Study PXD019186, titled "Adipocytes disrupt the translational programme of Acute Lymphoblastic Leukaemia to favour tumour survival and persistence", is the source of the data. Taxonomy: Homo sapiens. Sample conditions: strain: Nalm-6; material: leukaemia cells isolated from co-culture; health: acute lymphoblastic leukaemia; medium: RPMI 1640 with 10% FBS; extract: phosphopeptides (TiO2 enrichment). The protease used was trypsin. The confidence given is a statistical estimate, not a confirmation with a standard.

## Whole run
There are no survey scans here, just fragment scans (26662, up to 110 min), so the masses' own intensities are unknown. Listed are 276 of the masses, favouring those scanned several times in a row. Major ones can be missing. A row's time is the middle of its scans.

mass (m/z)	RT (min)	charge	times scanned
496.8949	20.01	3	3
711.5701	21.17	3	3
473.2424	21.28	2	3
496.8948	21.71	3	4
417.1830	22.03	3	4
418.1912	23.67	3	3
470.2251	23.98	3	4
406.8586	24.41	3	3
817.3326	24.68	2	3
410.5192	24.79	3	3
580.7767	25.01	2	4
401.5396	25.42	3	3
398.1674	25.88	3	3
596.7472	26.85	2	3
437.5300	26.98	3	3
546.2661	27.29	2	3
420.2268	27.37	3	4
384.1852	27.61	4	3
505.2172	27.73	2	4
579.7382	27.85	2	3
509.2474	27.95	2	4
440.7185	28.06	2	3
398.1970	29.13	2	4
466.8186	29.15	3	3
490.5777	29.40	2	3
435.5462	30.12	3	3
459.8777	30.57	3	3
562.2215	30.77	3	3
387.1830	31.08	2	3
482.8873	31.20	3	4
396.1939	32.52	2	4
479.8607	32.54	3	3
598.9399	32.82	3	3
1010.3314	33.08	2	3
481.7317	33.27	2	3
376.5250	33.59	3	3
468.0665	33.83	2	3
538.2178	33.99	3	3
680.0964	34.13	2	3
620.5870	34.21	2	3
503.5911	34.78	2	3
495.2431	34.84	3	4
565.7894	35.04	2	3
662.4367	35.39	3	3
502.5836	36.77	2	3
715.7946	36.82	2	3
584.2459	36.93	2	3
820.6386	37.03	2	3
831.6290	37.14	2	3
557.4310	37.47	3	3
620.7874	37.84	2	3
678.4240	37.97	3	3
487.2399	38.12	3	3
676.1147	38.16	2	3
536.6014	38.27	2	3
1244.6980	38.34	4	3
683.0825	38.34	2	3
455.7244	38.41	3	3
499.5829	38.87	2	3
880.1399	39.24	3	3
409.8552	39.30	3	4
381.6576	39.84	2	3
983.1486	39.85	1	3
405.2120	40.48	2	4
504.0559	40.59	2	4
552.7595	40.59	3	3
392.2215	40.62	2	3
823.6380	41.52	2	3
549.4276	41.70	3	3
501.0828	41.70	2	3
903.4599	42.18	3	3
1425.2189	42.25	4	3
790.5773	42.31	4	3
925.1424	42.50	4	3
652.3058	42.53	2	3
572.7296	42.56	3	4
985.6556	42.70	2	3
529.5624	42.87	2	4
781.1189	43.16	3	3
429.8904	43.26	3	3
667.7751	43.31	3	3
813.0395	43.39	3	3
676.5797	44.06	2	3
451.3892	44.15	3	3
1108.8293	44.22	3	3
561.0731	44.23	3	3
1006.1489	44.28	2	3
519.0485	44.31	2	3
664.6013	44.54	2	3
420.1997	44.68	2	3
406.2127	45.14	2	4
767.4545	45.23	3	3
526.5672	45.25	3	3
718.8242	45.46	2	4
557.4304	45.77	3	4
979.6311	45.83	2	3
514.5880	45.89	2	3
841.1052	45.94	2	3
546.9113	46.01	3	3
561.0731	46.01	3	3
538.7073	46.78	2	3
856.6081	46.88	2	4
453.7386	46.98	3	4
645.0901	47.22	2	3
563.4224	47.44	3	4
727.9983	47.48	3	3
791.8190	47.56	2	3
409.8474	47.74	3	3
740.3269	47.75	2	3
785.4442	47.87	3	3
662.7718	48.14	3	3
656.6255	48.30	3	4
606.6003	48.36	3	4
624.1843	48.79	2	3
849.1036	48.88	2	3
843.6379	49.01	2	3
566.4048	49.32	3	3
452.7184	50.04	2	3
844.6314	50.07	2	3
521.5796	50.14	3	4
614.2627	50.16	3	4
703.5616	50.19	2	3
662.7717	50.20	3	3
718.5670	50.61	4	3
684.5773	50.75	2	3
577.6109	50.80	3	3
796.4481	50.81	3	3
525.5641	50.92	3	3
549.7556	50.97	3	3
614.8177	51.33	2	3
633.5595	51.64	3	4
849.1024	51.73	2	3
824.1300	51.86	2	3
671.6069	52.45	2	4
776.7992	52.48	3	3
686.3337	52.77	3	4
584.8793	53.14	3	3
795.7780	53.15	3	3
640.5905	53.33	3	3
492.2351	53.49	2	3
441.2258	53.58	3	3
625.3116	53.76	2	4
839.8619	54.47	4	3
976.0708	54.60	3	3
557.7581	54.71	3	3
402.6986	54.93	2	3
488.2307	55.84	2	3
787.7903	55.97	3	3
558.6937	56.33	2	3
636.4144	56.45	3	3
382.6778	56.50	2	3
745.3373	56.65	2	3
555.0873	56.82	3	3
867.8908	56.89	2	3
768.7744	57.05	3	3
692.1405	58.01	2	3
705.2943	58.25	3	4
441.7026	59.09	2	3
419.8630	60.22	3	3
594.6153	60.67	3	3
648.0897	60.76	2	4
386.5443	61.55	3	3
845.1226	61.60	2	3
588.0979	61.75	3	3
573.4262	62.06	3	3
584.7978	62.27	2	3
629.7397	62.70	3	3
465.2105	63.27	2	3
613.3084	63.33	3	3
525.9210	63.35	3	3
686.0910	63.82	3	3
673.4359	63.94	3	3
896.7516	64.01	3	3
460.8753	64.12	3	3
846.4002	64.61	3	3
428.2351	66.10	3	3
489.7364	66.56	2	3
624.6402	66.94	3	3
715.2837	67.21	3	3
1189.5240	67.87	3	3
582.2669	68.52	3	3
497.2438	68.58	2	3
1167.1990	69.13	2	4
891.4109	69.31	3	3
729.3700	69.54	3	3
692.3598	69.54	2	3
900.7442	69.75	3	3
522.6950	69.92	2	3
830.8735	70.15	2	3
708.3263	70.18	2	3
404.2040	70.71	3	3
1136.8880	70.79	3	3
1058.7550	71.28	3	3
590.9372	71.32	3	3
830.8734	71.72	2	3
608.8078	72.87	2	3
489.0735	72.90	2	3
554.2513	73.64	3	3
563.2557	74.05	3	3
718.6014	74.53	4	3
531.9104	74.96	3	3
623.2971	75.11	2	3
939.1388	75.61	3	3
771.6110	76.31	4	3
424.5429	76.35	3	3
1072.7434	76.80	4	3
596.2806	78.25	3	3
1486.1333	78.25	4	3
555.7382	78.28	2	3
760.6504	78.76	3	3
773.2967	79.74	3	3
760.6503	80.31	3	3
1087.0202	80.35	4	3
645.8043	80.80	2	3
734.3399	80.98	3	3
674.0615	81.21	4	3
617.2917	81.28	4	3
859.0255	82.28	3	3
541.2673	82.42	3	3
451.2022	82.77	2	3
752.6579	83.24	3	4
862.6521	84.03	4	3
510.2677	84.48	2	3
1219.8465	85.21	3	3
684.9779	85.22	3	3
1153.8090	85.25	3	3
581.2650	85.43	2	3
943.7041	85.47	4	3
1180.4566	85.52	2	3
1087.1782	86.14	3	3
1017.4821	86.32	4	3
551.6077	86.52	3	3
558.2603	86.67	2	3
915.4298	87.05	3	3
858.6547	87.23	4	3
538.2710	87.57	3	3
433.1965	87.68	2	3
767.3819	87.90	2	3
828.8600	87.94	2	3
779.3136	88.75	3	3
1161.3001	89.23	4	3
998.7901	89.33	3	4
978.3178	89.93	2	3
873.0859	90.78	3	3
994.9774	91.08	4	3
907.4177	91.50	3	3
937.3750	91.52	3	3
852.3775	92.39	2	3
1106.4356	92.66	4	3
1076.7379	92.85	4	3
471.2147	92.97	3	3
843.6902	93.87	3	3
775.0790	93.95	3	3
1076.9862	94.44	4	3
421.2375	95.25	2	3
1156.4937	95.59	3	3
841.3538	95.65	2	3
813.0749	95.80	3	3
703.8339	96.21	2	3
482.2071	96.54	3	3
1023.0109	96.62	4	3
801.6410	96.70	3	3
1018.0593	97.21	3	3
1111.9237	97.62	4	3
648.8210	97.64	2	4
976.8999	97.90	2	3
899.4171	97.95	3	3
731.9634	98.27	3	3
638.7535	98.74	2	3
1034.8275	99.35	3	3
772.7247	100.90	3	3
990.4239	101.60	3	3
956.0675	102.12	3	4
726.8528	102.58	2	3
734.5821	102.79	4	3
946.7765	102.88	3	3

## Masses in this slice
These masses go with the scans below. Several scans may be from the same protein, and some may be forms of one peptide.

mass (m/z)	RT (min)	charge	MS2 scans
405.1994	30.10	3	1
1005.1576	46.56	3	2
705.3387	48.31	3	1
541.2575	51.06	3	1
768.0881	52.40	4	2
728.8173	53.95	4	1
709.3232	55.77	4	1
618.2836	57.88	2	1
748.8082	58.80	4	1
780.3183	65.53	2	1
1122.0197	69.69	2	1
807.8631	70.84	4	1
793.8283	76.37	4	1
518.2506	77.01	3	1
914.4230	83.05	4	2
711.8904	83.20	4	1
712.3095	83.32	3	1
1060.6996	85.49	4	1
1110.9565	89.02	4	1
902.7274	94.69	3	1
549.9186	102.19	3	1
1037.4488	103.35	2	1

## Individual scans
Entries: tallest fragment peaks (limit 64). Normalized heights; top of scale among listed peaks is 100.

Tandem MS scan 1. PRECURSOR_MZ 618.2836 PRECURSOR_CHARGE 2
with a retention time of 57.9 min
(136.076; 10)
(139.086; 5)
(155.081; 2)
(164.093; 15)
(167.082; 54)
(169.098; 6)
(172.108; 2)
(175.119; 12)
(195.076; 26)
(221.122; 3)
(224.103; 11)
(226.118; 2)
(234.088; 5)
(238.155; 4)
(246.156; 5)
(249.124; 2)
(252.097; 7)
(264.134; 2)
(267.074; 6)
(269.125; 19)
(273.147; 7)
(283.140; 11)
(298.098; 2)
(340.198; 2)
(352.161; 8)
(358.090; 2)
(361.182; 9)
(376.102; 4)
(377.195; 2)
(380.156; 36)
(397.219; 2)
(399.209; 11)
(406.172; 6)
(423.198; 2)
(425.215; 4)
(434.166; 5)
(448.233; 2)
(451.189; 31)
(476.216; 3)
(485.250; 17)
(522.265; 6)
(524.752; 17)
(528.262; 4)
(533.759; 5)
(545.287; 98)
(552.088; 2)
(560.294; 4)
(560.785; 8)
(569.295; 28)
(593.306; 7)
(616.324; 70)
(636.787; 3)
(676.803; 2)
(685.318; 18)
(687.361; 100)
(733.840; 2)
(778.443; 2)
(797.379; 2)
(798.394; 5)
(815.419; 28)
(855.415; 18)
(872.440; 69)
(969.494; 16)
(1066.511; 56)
Identified fragments:
175.12: y1 +R
246.16: y2 +A
377.20: y3 +M
448.23: y4 +A
545.29: y5 +P
616.32: y6 +A
687.36: y7 +A
815.42: y8 +Q
872.44: y9 +G
969.49: y10 +P
485.25: y10++
267.07: b2 +VS(+79.97)
528.26: y5-NH3
798.39: y8-NH3
855.42: y9-NH3
169.10: b2-H3PO4
522.27: b6-H3PO4
593.31: b7-H3PO4
569.30: parent-H3PO4++
155.08: int(PG)
283.14: int(PGQ)
425.22: int(PGQAA)
Potential peptides: {"VS(+79.97)PGQAAPAMAR": "99%"}
From: Tonsoku-like protein (TONSL, Q96HA7)

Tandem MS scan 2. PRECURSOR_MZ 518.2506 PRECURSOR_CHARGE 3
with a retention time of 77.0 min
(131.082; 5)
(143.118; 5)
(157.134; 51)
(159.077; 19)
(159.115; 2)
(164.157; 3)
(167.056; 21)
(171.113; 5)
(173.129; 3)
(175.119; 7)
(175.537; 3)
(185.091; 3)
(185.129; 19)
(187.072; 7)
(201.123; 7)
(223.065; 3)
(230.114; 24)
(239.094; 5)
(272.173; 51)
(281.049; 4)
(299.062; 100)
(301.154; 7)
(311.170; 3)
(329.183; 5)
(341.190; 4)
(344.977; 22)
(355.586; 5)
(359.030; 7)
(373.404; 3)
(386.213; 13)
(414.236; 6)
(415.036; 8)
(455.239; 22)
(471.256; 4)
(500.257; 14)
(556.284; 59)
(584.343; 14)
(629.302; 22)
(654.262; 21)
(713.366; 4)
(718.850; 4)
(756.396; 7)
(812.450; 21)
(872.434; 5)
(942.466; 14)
Identified fragments:
175.12: y1 +R
272.17: y2 +P
654.26: y5 +TNS(+79.97)
185.13: b2 +AL
414.24: b5 +SAA
584.34: b7 +VA
455.24: y4-H3PO4
556.28: y5-H3PO4
756.40: y7-H3PO4
942.47: y9-H3PO4
157.13: a2
131.08: int(SA-CO)
143.12: int(AV-CO)
159.08: int(SA)
171.11: int(AV)
173.13: int(LS-CO)
187.07: int(AD)
201.12: int(LS)
230.11: int(SAA)
311.17: int(LTN-H2O)
329.18: int(LTN)
Potential peptides: {"ALSAAVADSLTNS(+79.97)PR": "99%"}
From: Genetic suppressor element 1 (GSE1, Q14687)

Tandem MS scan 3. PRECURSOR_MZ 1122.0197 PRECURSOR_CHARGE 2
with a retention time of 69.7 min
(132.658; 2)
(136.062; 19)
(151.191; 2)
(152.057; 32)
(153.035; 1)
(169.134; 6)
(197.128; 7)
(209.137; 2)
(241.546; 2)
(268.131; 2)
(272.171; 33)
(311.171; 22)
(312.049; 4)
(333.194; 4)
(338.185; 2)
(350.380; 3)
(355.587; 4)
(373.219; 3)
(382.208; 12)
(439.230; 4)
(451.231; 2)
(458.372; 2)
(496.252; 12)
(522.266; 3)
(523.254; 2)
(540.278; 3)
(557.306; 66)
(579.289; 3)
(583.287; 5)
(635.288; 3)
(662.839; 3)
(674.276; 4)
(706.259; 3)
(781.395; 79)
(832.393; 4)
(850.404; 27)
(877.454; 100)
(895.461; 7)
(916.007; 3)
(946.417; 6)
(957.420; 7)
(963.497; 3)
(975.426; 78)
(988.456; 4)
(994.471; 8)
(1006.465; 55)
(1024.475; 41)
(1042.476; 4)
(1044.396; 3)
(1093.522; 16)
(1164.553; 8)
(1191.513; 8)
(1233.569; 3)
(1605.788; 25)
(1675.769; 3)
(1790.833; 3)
Identified fragments:
272.17: y2 +PR
373.22: y3 +T
557.31: y5 +PS
975.43: y9
1191.51: y11 +SE
994.47: y20++
540.28: b6
781.40: b9 +GPS
877.45: y9-H3PO4
957.42: y9-H2O
1093.52: y11-H3PO4
1164.55: y12-H3PO4
1605.79: y17-H3PO4
1790.83: y19-H3PO4
451.23: b5-H2O
522.27: b6-H2O
523.25: b6-NH3
579.29: b7-H2O
850.40: b10-H2O
963.50: b11-H2O
169.13: int(PV-CO)
197.13: int(PV)
311.17: int(PVN)
382.21: int(APVN)
439.23: int(PVNAG)
Potential peptides: {"SAPVNAGPSSLASEPPGS(+79.97)PSTPR": "90%"}
From: Tonsoku-like protein (TONSL, Q96HA7)

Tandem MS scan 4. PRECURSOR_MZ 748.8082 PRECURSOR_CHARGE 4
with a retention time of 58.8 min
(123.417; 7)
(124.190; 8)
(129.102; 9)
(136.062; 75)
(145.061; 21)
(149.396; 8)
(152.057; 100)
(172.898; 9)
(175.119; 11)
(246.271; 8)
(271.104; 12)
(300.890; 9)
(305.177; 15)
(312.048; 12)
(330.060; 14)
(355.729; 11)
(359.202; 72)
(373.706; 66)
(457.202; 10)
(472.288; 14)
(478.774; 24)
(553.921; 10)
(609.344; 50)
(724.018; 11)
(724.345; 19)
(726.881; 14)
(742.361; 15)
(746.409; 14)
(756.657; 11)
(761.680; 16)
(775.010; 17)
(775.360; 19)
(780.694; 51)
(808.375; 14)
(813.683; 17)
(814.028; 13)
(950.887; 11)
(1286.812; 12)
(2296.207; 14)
Identified fragments:
175.12: y1 +R
359.20: y3 +PS
472.29: y4 +I
609.34: y5 +H
305.18: y5++
746.41: y6 +H
373.71: y6++
478.77: y8++ +PI
775.36: y13++
145.06: b2 +SG
271.10: b4-H3PO4
457.20: b6-H3PO4
Potential peptides: {"SGS(+79.97)GSVGNGSSRYS(+79.97)PSQNS(+79.97)PIHHIPSR": "15%", "SGSGS(+79.97)VGNGSSRYS(+79.97)PSQNS(+79.97)PIHHIPSR": "10%", "SGSGSVGNGSS(+79.97)RYS(+79.97)PSQNS(+79.97)PIHHIPSR": "5%", "SGSGSVGNGS(+79.97)SRYS(+79.97)PSQNS(+79.97)PIHHIPSR": "5%"}
These differ only in where the modification sits.
From: Bcl-2-associated transcription factor 1 (BCLAF1, Q9NYF8), if the peptide is right

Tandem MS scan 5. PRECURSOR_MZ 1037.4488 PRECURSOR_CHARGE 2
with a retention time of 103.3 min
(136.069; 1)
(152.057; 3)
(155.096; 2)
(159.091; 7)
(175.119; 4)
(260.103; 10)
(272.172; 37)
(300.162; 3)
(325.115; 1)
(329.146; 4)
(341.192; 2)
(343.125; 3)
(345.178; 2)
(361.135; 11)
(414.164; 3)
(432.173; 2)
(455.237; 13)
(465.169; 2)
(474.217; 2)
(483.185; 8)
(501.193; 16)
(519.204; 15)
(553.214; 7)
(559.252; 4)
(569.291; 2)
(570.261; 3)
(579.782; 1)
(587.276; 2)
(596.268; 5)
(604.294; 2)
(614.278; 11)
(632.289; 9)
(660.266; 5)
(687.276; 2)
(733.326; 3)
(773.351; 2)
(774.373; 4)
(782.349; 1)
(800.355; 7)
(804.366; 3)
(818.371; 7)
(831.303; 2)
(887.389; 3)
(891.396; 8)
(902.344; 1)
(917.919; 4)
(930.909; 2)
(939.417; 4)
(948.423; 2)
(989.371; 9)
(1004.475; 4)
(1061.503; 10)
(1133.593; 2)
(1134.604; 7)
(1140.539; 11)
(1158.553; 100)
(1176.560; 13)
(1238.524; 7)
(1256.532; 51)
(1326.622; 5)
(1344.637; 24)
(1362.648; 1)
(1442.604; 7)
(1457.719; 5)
Identified fragments:
175.12: y1 +R
272.17: y2 +P
553.21: y4 +NS(+79.97)
831.30: y6 +YD
902.34: y7 +A
989.37: y8 +S
1256.53: y11 +PGL
1442.60: y12 +W
519.20: b6
632.29: b7 +I
818.37: b8 +W
341.19: y3-H3PO4
455.24: y4-H3PO4
570.26: y5-H3PO4
733.33: y6-H3PO4
804.37: y7-H3PO4
891.40: y8-H3PO4
1004.48: y9-H3PO4
1061.50: y10-H3PO4
1158.55: y11-H3PO4
1238.52: y11-H2O
579.78: y11-H3PO4++
1344.64: y12-H3PO4
1457.72: y13-H3PO4
329.15: b4-H2O
501.19: b6-H2O
614.28: b7-H2O
800.36: b8-H2O
604.29: a7
361.14: int(TSGD)
159.09: imm W
Potential peptides: {"SATSGDIWPGLSAYDNS(+79.97)PR": "99%"}
From: Bcl-2-associated transcription factor 1 (BCLAF1, Q9NYF8)

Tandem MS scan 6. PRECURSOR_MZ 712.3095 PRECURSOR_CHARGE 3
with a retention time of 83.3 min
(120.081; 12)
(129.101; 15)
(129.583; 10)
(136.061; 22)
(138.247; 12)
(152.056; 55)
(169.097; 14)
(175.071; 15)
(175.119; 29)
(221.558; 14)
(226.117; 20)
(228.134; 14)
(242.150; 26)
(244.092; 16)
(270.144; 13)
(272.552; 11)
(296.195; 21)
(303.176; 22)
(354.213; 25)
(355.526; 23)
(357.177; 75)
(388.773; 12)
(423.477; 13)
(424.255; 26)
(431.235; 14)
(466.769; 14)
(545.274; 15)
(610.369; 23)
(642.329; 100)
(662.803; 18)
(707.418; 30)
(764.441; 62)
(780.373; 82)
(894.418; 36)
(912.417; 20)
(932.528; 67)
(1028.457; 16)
Identified fragments:
175.12: y1 +R
303.18: y2 +Q
431.24: y3 +Q
545.27: y4 +N
642.33: y5 +P
175.07: b2 +SS
912.42: y8-H3PO4
244.09: b3-H3PO4
357.18: b4-H3PO4
Potential peptides: {"SSS(+79.97)LIQLTSQNSS(+79.97)PNQQR": "25%", "SSSLIQLTS(+79.97)QNSS(+79.97)PNQQR": "25%", "SSSLIQLT(+79.97)SQNSS(+79.97)PNQQR": "15%", "SSSLIQLTSQNS(+79.97)S(+79.97)PNQQR": "10%"}
These differ only in where the modification sits.
From: Cleavage and polyadenylation specificity factor subunit 4 (CPSF4, O95639), if the peptide is right

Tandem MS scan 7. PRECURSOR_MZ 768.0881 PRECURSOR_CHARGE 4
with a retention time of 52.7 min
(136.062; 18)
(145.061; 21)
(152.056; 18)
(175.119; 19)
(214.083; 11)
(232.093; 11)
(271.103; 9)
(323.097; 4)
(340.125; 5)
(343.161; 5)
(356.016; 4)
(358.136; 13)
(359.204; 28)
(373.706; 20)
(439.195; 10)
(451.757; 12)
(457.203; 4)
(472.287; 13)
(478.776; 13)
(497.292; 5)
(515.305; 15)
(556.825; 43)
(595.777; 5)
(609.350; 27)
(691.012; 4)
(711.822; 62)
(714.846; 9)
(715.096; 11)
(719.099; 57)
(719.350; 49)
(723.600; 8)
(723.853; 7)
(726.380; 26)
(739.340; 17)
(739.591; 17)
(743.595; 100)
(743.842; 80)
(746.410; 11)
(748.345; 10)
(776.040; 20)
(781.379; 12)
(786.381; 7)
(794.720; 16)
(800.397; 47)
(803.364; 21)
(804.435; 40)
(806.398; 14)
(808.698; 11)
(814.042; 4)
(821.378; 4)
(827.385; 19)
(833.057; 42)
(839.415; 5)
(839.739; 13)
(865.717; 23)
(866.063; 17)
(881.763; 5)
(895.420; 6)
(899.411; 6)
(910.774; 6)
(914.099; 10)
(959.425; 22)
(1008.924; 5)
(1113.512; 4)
Identified fragments:
175.12: y1 +R
515.31: y4 +PSR
451.76: y7++ +HHI
556.83: y9++ +PI
145.06: b2 +SG
232.09: b3 +S
497.29: y4-H2O
804.44: y14-H3PO4++
214.08: b3-H2O
271.10: b4-H2O
358.14: b5-H2O
457.20: b6-H2O
Potential peptides: {"SGSGSVGNGSSRYS(+79.97)PSQNS(+79.97)PIHHIPSRR at M+1": "25%", "SGSGSVGN(+0.98)GS(+79.97)S(+79.97)RYSPSQNSPIHHIPSRR": "20%", "SGSGSVGNGSSRYS(+79.97)PS(+79.97)QNSPIHHIPSRR at M+1": "10%", "SGSGS(+79.97)VGNGSSRYSPSQNS(+79.97)PIHHIPSRR at M+1": "5%"}
From: Bcl-2-associated transcription factor 1 (BCLAF1, Q9NYF8), if the peptide is right

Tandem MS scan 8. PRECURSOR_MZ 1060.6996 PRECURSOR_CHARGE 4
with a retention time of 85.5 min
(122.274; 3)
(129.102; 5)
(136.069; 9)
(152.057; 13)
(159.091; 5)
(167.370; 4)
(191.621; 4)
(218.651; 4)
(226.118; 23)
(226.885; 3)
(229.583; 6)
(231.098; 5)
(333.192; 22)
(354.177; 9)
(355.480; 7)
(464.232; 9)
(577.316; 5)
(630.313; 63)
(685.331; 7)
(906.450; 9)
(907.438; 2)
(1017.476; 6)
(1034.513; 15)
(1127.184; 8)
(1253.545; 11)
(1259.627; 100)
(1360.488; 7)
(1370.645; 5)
Identified fragments:
333.19: y2 +WK
464.23: y3 +M
577.32: y4 +L
906.45: y7 +NSQ
1034.51: y8 +Q
1259.63: y10 +PQ
630.31: y10++
1253.55: b11
129.10: y1-H2O
1017.48: y8-NH3
1370.65: y11-NH3
685.33: y11-H2O++
226.12: int(QP)
231.10: int(TE)
354.18: int(QPQ)
159.09: imm W
Potential peptides: {"YGTELNQGDM(+15.99)KPPS(+79.97)YDSDEGNETEVQPQQNSQLMWK": "20%", "YGTELNQGDM(+15.99)KPPSYDS(+79.97)DEGNETEVQPQQNSQLMWK": "20%", "YGTELNQGDM(+15.99)KPPSYDSDEGNET(+79.97)EVQPQQNSQLMWK": "10%"}
These differ only in where the modification sits.
From: Striatin (STRN, O43815), if the peptide is right

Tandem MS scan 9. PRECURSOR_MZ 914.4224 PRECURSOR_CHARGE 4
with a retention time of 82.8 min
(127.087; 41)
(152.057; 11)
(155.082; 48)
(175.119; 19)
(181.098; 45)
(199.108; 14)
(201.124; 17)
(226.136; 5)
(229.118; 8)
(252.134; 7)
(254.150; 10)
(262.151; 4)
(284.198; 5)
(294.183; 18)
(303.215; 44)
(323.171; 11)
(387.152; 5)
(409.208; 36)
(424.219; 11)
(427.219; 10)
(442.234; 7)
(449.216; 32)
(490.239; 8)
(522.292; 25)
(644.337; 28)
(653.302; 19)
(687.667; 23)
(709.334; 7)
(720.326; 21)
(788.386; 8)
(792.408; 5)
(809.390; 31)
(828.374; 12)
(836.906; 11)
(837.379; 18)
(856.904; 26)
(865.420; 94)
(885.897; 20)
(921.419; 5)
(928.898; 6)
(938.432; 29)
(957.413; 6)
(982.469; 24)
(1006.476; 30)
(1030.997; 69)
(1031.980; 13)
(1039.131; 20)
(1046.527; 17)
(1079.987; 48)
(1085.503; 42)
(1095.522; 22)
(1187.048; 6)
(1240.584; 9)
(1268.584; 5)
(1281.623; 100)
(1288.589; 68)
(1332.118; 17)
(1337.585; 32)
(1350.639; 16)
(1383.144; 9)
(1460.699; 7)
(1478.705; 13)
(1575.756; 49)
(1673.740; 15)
Identified fragments:
175.12: y1 +R
303.22: y2 +K
644.34: y5 +PED
1079.99: y18++
720.33: y18+++
1337.59: y23++
1039.13: y28+++
229.12: b2 +DL
427.22: b4 +PT
982.47: y17-H3PO4++
1031.00: y18-H3PO4++
1095.52: y19-H3PO4++
1288.59: y23-H3PO4++
1332.12: y24-H3PO4++
409.21: b4-H2O
522.29: b5-H2O
1478.71: b15-H2O
1575.76: b16-H2O
201.12: a2
127.09: int(PG-CO)
155.08: int(PG)
181.10: int(PT-H2O)
199.11: int(PT)
254.15: int(PGV)
387.15: int(PSSD)
Potential peptides: {"DLPTIPGVTSPSSDEPPMEASQSHLRNS(+79.97)PEDKR": "50%", "DLPTIPGVTSPSSDEPPMEAS(+79.97)QSHLRNSPEDKR": "20%", "DLPTIPGVTSPSSDEPPMEASQS(+79.97)HLRNSPEDKR": "20%"}
These differ only in where the modification sits.
From: Eukaryotic translation initiation factor 4E-binding protein 1 (EIF4EBP1, Q13541)

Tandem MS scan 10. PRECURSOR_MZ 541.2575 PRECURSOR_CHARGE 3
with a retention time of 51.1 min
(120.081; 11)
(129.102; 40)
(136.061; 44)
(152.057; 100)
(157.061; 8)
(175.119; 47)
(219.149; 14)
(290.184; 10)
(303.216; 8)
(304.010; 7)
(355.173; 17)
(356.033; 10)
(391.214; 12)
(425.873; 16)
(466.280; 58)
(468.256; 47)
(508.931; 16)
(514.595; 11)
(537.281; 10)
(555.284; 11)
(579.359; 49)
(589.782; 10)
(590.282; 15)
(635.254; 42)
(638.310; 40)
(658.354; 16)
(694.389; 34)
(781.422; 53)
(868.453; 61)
Identified fragments:
175.12: y1 +R
303.22: y2 +K
466.28: y3 +Y
579.36: y4 +L
290.18: y4++
694.39: y5 +D
781.42: y6 +S
391.21: y6++
868.45: y7 +S
355.17: b3-H3PO4
468.26: b4-H3PO4
555.28: b5-H3PO4
635.25: b5-H2O
Potential peptides: {"RES(+79.97)LSTSSDLYKR": "95%"}
From: Pumilio homolog 2 (PUM2, Q8TB72)

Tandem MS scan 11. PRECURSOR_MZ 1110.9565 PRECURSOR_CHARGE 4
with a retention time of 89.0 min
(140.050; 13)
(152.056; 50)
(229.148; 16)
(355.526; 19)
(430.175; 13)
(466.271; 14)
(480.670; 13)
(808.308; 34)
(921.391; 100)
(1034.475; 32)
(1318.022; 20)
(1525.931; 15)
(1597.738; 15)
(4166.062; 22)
Identified fragments:
808.31: y6
921.39: y7 +L
1034.48: y8 +I
1318.02: b22++
Potential peptides: {"KGEEEVTAVDGY(+79.97)ETDHQDYC(+57.02)EVC(+57.02)QQGGEIILC(+57.02)DTC(+57.02)PR": "20%", "KGEEEVTAVDGYETDHQDY(+79.97)C(+57.02)EVC(+57.02)QQGGEIILC(+57.02)DTC(+57.02)PR": "20%", "KGEEEVT(+79.97)AVDGYETDHQDYC(+57.02)EVC(+57.02)QQGGEIILC(+57.02)DTC(+57.02)PR": "10%", "KGEEEVTAVDGYET(+79.97)DHQDYC(+57.02)EVC(+57.02)QQGGEIILC(+57.02)DTC(+57.02)PR": "10%"}
These differ only in where the modification sits.
From: Chromodomain-helicase-DNA-binding protein 4 (CHD4, Q14839), if the peptide is right

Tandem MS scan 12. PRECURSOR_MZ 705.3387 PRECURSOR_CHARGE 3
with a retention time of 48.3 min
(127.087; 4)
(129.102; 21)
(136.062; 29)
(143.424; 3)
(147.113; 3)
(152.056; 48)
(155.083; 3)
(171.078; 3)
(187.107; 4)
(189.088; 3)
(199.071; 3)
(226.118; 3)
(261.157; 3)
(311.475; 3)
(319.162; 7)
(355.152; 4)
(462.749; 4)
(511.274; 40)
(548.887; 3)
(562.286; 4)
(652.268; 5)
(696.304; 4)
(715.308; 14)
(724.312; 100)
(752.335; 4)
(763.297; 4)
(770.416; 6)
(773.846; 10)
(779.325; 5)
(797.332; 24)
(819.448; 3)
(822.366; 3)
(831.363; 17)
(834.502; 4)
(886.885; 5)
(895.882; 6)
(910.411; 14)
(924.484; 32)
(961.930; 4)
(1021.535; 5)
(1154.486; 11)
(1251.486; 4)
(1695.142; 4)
Identified fragments:
147.11: y1 +K
261.16: y3 +GG
770.42: y8
924.48: y10 +PG
462.75: y10++
1021.54: y11 +P
511.27: y11++
226.12: b3 +GAP
129.10: y1-H2O
187.11: y2-NH3
763.30: b9-NH3
Potential peptides: {"GAPGPDGNNGAQGPPGPQGVQGGK": "90%"}
From: Collagen alpha-2(I) chain (COL1A2, P08123)

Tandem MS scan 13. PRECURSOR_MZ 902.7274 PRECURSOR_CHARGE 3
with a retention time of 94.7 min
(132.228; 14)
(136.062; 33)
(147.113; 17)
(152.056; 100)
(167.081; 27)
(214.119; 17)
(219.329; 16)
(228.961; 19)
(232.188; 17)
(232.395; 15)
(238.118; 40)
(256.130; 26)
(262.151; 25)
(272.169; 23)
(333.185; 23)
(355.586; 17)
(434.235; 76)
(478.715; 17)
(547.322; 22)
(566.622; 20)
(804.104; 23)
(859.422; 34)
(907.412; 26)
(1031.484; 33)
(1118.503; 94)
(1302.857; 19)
Identified fragments:
262.15: y2 +SR
333.19: y3 +A
434.24: y4 +T
547.32: y5 +L
907.41: b8
859.42: y8-H3PO4
1031.48: y10-H3PO4
1118.50: y11-H3PO4
238.12: int(PSA-H2O)
256.13: int(PSA)
Potential peptides: {"VTTEEFEAPMPSAVSGDDS(+79.97)QLTASR at M+1": "90%"}
From: Biorientation of chromosomes in cell division protein 1-like 1 (BOD1L1, Q8NFC6)

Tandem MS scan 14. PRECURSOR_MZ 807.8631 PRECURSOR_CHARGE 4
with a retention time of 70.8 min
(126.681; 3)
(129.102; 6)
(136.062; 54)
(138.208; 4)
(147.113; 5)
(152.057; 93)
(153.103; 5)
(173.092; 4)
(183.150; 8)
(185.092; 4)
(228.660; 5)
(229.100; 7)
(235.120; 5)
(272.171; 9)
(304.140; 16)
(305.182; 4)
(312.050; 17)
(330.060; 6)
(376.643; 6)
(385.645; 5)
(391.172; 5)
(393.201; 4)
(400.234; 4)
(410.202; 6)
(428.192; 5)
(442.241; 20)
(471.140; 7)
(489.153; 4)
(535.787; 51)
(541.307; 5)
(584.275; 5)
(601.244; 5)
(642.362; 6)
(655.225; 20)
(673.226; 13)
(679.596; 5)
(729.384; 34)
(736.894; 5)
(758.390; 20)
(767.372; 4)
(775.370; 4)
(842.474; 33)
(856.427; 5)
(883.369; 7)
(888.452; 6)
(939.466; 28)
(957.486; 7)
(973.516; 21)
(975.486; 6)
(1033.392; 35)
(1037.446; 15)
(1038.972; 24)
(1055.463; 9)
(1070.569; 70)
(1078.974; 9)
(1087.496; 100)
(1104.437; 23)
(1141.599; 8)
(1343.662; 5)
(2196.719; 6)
Identified fragments:
147.11: y1 +K
305.18: y3 +SA
442.24: y4 +H
541.31: y5 +V
642.36: y6 +T
729.38: y7 +S
842.47: y8 +L
973.52: y9 +M
1070.57: y10 +P
535.79: y10++
1141.60: y11 +A
1343.66: y13 +SD
1038.97: y20++
1087.50: y21++ +P
185.09: b2 +SP
489.15: b4 +HS(+79.97)
673.23: b6 +PS
385.65: b7++ +P
883.37: b8 +I
1055.46: b10 +AT
129.10: y1-H2O
1078.97: y21-NH3++
304.14: b3-H2O
391.17: b4-H3PO4
471.14: b4-H2O
655.23: b6-H2O
376.64: b7-H2O++
393.20: b8-H3PO4++
856.43: b9-H3PO4
957.49: b10-H3PO4
1037.45: b10-H2O
173.09: int(AT)
229.10: int(PM)
235.12: int(PH)
410.20: int(PPSQ)
Potential peptides: {"SPHS(+79.97)PSPIATPPSQSSSC(+57.02)SDAPMLSTVHSAK": "60%", "S(+79.97)PHSPSPIATPPSQSSSC(+57.02)SDAPMLSTVHSAK": "35%"}
These differ only in where the modification sits.
From: Bcl-2-associated transcription factor 1 (BCLAF1, Q9NYF8)

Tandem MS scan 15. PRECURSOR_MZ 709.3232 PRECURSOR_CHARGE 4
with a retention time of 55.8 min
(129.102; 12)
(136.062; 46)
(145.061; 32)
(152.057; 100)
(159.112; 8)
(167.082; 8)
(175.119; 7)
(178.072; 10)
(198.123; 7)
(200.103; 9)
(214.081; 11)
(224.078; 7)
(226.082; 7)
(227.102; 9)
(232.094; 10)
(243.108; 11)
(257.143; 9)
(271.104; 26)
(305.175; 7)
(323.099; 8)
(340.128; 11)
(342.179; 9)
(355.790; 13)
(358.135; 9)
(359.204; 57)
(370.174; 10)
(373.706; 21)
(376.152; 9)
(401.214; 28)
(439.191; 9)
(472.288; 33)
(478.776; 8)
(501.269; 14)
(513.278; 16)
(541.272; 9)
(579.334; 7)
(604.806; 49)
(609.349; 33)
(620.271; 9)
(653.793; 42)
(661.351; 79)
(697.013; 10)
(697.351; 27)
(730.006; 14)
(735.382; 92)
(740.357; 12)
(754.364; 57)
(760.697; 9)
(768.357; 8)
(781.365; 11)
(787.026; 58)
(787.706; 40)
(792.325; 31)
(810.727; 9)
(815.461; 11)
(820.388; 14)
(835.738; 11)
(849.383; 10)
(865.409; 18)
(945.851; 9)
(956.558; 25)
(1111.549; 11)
Identified fragments:
175.12: y1 +R
359.20: y3 +PS
472.29: y4 +I
609.35: y5 +H
305.18: y5++
373.71: y6++ +H
478.78: y8++ +PI
735.38: y13++
787.03: y21+++
145.06: b2 +SG
232.09: b3 +S
376.15: b5 +GS
342.18: y3-NH3
513.28: y9-H2O++
214.08: b3-H2O
271.10: b4-H2O
358.14: b5-H2O
Potential peptides: {"SGSGSVGN(+0.98)GSSRY(+79.97)SPSQNSPIHHIPSR at M+1": "45%", "SGSGSVGNGSSRYS(+79.97)PSQNSPIHHIPSR at M+2": "20%", "SGSGSVGNGSS(+79.97)RYSPSQNSPIHHIPSR at M+2": "5%", "SGSGSVGNGS(+79.97)SRYSPSQNSPIHHIPSR at M+2": "5%"}
From: Bcl-2-associated transcription factor 1 (BCLAF1, Q9NYF8), if the peptide is right

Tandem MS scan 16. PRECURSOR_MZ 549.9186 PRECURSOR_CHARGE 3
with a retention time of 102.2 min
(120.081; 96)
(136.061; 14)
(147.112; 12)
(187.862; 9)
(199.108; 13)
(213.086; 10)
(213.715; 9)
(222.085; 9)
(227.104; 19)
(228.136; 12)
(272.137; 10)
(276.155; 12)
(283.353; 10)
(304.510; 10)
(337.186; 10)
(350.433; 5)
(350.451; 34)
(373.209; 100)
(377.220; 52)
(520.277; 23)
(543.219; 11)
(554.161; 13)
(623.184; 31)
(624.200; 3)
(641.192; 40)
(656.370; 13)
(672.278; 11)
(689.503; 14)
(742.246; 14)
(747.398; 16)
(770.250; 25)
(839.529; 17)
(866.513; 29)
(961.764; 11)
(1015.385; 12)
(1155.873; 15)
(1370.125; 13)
Identified fragments:
147.11: y1 +K
276.16: y2 +E
373.21: y3 +P
520.28: y4 +F
747.40: y6 +NI
272.14: b2 +RD
554.16: b4 +S(+79.97)D
641.19: b5 +S
1015.39: b8 +FLN
543.22: b5-H3PO4
623.18: b5-H2O
770.25: b6-H2O
199.11: int(PE-CO)
227.10: int(PE)
228.14: int(LN)
120.08: imm F
Potential peptides: {"RDS(+79.97)DSFLNIFPEK": "98%"}
From: Microtubule-actin cross-linking factor 1, isoforms 6/7 (MACF1, O94854)

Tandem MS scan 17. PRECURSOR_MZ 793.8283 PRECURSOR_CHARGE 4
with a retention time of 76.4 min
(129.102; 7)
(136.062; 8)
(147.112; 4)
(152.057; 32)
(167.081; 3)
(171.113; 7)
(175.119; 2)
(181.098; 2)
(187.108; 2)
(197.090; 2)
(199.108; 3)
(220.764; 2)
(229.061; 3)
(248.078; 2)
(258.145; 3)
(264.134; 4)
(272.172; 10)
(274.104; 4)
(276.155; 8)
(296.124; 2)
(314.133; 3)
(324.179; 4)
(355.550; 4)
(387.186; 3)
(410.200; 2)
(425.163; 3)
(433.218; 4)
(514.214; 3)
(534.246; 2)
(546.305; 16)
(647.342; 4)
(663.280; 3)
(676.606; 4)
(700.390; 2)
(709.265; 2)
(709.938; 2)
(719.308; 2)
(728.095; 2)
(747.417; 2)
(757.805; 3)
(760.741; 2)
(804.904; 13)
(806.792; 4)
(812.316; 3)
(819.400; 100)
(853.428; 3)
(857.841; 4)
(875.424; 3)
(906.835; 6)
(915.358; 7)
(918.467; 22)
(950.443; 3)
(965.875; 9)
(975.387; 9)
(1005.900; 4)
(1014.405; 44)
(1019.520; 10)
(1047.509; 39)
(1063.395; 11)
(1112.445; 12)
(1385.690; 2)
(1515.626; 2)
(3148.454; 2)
Identified fragments:
147.11: y1 +K
276.16: y2 +E
534.25: y4 +EE
663.28: y5 +E
806.79: y12++
906.84: y14++ +AE
1063.40: y17++ +PTD
709.27: y17+++
433.22: b3 +REF
546.31: b4 +I
647.34: b5 +T
324.18: b5++
819.40: b7 +GD
410.20: b7++
918.47: b8 +V
1047.51: b9 +E
129.10: y1-H2O
258.15: y2-H2O
387.19: y3-H2O
975.39: y8-H3PO4
1112.45: y9-H3PO4
757.81: y12-H3PO4++
857.84: y14-H3PO4++
915.36: y15-H3PO4++
965.88: y16-H3PO4++
1014.41: y17-H3PO4++
1019.52: a9
171.11: int(PT-CO)
181.10: int(PT-H2O)
199.11: int(PT)
274.10: int(TGD)
296.12: int(PTD-H2O)
314.13: int(PTD)
514.21: int(PTDAE)
Potential peptides: {"REFITGDVEPTDAESEWHS(+79.97)ENEEEEK": "95%"}
From: Nucleosome assembly protein 1-like 4 (NAP1L4, Q99733)

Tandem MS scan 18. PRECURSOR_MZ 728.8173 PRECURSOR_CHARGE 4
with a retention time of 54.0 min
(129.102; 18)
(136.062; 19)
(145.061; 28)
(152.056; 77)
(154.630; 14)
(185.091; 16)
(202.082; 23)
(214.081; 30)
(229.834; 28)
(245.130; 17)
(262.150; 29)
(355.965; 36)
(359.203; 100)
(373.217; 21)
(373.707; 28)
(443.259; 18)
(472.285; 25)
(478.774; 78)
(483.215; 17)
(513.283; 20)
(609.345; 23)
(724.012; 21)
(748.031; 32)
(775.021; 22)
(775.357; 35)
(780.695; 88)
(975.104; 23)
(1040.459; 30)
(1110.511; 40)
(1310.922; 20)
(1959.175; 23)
Identified fragments:
262.15: y2 +SR
359.20: y3 +P
472.29: y4 +I
609.35: y5 +H
373.71: y6++ +H
478.77: y8++ +PI
775.36: y13++
145.06: b2 +SG
513.28: y9-H3PO4++
214.08: b3-H2O
202.08: int(GSG)
Potential peptides: {"SGSGSVGNGSSRYS(+79.97)PSQNS(+79.97)PIHHIPSR": "35%", "SGS(+79.97)GSVGNGSSRYSPSQNS(+79.97)PIHHIPSR": "15%", "SGSGSVGNGSS(+79.97)RYSPSQNS(+79.97)PIHHIPSR": "10%", "SGSGSVGNGS(+79.97)SRYSPSQNS(+79.97)PIHHIPSR": "10%"}
These differ only in where the modification sits.
From: Bcl-2-associated transcription factor 1 (BCLAF1, Q9NYF8), if the peptide is right

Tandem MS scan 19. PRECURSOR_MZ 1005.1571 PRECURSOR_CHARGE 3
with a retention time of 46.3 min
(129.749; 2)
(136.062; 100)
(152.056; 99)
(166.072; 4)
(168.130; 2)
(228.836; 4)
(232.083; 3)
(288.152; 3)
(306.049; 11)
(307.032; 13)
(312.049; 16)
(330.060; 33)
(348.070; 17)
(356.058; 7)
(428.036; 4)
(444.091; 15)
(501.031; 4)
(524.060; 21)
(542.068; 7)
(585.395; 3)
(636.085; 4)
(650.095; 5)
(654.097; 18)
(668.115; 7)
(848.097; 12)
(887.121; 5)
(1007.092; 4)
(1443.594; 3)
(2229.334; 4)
Identified fragments: none made
Potential peptides: not identified

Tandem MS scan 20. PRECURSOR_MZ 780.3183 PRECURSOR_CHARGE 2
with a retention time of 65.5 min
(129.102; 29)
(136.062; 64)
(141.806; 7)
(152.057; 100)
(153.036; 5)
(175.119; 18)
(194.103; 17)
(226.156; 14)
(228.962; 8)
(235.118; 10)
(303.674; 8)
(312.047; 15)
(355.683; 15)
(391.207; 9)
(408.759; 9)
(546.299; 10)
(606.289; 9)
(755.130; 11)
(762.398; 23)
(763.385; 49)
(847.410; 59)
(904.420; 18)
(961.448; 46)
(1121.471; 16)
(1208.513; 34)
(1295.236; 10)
Identified fragments:
175.12: y1 +R
847.41: y8
904.42: y9 +G
961.45: y10 +G
1121.47: y11 +C(+57.02)
1208.51: y12 +S
Potential peptides: {"AS(+79.97)LSC(+57.02)GGPGGQDFAR": "85%"}
From: HMG box-containing protein 1 (HBP1, O60381)

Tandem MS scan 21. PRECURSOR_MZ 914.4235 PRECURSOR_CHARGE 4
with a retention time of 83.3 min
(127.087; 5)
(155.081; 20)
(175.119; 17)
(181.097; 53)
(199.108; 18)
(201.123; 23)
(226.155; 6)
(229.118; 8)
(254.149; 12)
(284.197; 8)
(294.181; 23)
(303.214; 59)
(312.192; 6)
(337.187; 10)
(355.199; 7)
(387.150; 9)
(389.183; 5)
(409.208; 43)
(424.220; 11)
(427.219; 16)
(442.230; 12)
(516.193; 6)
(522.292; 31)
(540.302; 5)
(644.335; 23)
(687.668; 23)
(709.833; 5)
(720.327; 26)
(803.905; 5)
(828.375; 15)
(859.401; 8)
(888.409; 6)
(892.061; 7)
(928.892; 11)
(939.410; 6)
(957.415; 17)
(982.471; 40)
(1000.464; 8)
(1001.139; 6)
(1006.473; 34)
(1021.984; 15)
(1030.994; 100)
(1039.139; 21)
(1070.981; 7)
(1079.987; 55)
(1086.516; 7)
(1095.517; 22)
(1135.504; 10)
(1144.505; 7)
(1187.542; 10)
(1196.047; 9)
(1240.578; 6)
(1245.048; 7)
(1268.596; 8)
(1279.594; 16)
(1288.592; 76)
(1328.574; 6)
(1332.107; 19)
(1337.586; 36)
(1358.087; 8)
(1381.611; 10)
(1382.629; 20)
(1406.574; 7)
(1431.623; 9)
Identified fragments:
175.12: y1 +R
303.21: y2 +K
644.34: y5 +PED
709.83: y11++
1079.99: y18++
720.33: y18+++
1144.51: y19++ +E
1337.59: y23++
892.06: y23+++
1431.62: y25++ +TS
1039.14: y28+++ +PGV
229.12: b2 +DL
427.22: b4 +PT
540.30: b5 +I
803.91: y14-H3PO4++
982.47: y17-H3PO4++
1030.99: y18-H3PO4++
1070.98: y18-H2O++
1095.52: y19-H3PO4++
1135.50: y19-H2O++
1288.59: y23-H3PO4++
1328.57: y23-H2O++
1332.11: y24-H3PO4++
1382.63: y25-H3PO4++
409.21: b4-H2O
522.29: b5-H2O
201.12: a2
127.09: int(PG-CO)
155.08: int(PG)
181.10: int(PT-H2O)
199.11: int(PT)
254.15: int(PGV)
294.18: int(LPT-H2O)
312.19: int(LPT)
355.20: int(PGVT)
387.15: int(PSSD)
442.23: int(PGVTS)
516.19: int(PSSDE)
Potential peptides: {"DLPTIPGVTSPSSDEPPMEASQSHLRNS(+79.97)PEDKR": "60%", "DLPTIPGVTSPSSDEPPMEASQS(+79.97)HLRNSPEDKR": "20%", "DLPTIPGVTSPSSDEPPMEAS(+79.97)QSHLRNSPEDKR": "5%"}
These differ only in where the modification sits.
From: Eukaryotic translation initiation factor 4E-binding protein 1 (EIF4EBP1, Q13541)

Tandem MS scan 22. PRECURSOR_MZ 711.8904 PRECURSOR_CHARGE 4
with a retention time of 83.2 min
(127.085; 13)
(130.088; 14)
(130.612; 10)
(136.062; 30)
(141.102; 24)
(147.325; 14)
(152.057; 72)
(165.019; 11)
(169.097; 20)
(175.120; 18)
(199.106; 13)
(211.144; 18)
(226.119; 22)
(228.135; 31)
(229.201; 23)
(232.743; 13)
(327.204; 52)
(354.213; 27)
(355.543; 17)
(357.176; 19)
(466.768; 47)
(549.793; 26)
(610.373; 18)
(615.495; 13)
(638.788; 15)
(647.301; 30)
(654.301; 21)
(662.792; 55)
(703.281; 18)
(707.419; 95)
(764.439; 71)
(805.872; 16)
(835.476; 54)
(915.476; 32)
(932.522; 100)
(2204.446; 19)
Identified fragments: none made
Potential peptides: not identified

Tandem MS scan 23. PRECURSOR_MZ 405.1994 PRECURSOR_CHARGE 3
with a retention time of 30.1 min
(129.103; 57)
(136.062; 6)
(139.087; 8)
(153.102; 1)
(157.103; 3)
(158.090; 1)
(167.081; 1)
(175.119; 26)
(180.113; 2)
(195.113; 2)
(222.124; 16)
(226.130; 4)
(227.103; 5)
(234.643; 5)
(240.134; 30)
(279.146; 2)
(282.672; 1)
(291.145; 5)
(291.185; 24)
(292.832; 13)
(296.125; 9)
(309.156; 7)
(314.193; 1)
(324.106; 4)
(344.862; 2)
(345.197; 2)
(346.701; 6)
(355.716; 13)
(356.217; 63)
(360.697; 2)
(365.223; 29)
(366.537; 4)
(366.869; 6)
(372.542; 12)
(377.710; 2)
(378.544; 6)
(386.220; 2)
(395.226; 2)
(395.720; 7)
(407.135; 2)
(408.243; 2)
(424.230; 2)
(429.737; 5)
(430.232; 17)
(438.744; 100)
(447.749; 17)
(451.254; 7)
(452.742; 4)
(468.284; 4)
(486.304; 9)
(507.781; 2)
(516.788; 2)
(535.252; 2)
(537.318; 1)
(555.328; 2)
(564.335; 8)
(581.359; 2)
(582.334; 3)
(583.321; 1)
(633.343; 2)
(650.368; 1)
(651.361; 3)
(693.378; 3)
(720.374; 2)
Identified fragments:
175.12: y1 +R
468.28: y3 +HR
234.64: y3++
581.36: y4 +I
291.19: y4++
240.13: b2 +(-17.03)-QK
407.14: b3 +S(+79.97)
158.09: y1-NH3
314.19: y2-NH3
451.25: y3-NH3
226.13: y3-NH3++
564.34: y4-NH3
282.67: y4-NH3++
693.38: y5-NH3
346.70: y5-H2O++
395.23: y6-H2O++
395.72: y6-NH3++
438.74: y7-H3PO4++
222.12: b2-H2O
309.16: b3-H3PO4
535.25: b5-H3PO4
372.54: parent-H3PO4+++
227.10: int(PE)
633.34: int(PEIHR)
Potential peptides: {"(-17.03)-QKS(+79.97)PEIHRR": "99%"}
From: Bcl-2-associated transcription factor 1 (BCLAF1, Q9NYF8)

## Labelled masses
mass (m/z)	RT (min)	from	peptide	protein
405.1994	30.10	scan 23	(-17.03)-QKS(+79.97)PEIHRR	BCLAF1
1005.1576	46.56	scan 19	unknown	-
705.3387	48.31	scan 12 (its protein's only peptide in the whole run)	GAPGPDGNNGAQGPPGPQGVQGGK	COL1A2 (rests on one peptide)
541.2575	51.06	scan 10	RES(+79.97)LSTSSDLYKR	PUM2
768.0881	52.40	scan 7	SGSGSVGNGSSRYS(+79.97)PSQNS(+79.97)PIHHIPSRR at M+1 (only a guess)	BCLAF1, if the peptide is right
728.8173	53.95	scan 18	SGSGSVGNGSSRYS(+79.97)PSQNS(+79.97)PIHHIPSR (only a guess)	BCLAF1, if the peptide is right
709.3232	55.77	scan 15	SGSGSVGN(+0.98)GSSRY(+79.97)SPSQNSPIHHIPSR at M+1 (only a guess)	BCLAF1, if the peptide is right
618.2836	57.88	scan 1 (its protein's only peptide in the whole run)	VS(+79.97)PGQAAPAMAR	TONSL (rests on one peptide)
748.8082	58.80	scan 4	SGS(+79.97)GSVGNGSSRYS(+79.97)PSQNS(+79.97)PIHHIPSR (only a guess)	BCLAF1, if the peptide is right
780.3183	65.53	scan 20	AS(+79.97)LSC(+57.02)GGPGGQDFAR	HBP1
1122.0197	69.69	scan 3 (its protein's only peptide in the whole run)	SAPVNAGPSSLASEPPGS(+79.97)PSTPR	TONSL (rests on one peptide)
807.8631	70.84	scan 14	SPHS(+79.97)PSPIATPPSQSSSC(+57.02)SDAPMLSTVHSAK (site uncertain)	BCLAF1
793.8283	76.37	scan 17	REFITGDVEPTDAESEWHS(+79.97)ENEEEEK	NAP1L4
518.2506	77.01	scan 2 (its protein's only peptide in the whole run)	ALSAAVADSLTNS(+79.97)PR	GSE1 (rests on one peptide)
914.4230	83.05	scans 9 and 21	DLPTIPGVTSPSSDEPPMEASQSHLRNS(+79.97)PEDKR (site uncertain)	EIF4EBP1
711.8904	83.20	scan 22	unknown	-
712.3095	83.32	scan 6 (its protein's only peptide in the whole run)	SSS(+79.97)LIQLTSQNSS(+79.97)PNQQR (only a guess)	CPSF4, if the peptide is right (rests on one peptide)
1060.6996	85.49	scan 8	YGTELNQGDM(+15.99)KPPS(+79.97)YDSDEGNETEVQPQQNSQLMWK (only a guess)	STRN, if the peptide is right
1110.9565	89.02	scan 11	KGEEEVTAVDGY(+79.97)ETDHQDYC(+57.02)EVC(+57.02)QQGGEIILC(+57.02)DTC(+57.02)PR (only a guess)	CHD4, if the peptide is right
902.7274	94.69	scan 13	VTTEEFEAPMPSAVSGDDS(+79.97)QLTASR at M+1	BOD1L1
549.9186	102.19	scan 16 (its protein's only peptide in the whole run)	RDS(+79.97)DSFLNIFPEK	MACF1 (rests on one peptide)
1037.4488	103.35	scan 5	SATSGDIWPGLSAYDNS(+79.97)PR	BCLAF1

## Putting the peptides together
- Scans 1 and 3: 2 peptides of Tonsoku-like protein (TONSL, Q96HA7). These scans cover residues 718-729 and 888-910 of its 1378 residues.
- Scans 5, 14 and 23: 3 peptides of Bcl-2-associated transcription factor 1 (BCLAF1, Q9NYF8). These scans cover residues 206-255 and 646-654 of its 920 residues. Scans 4, 7, 15 and 18 may belong here too.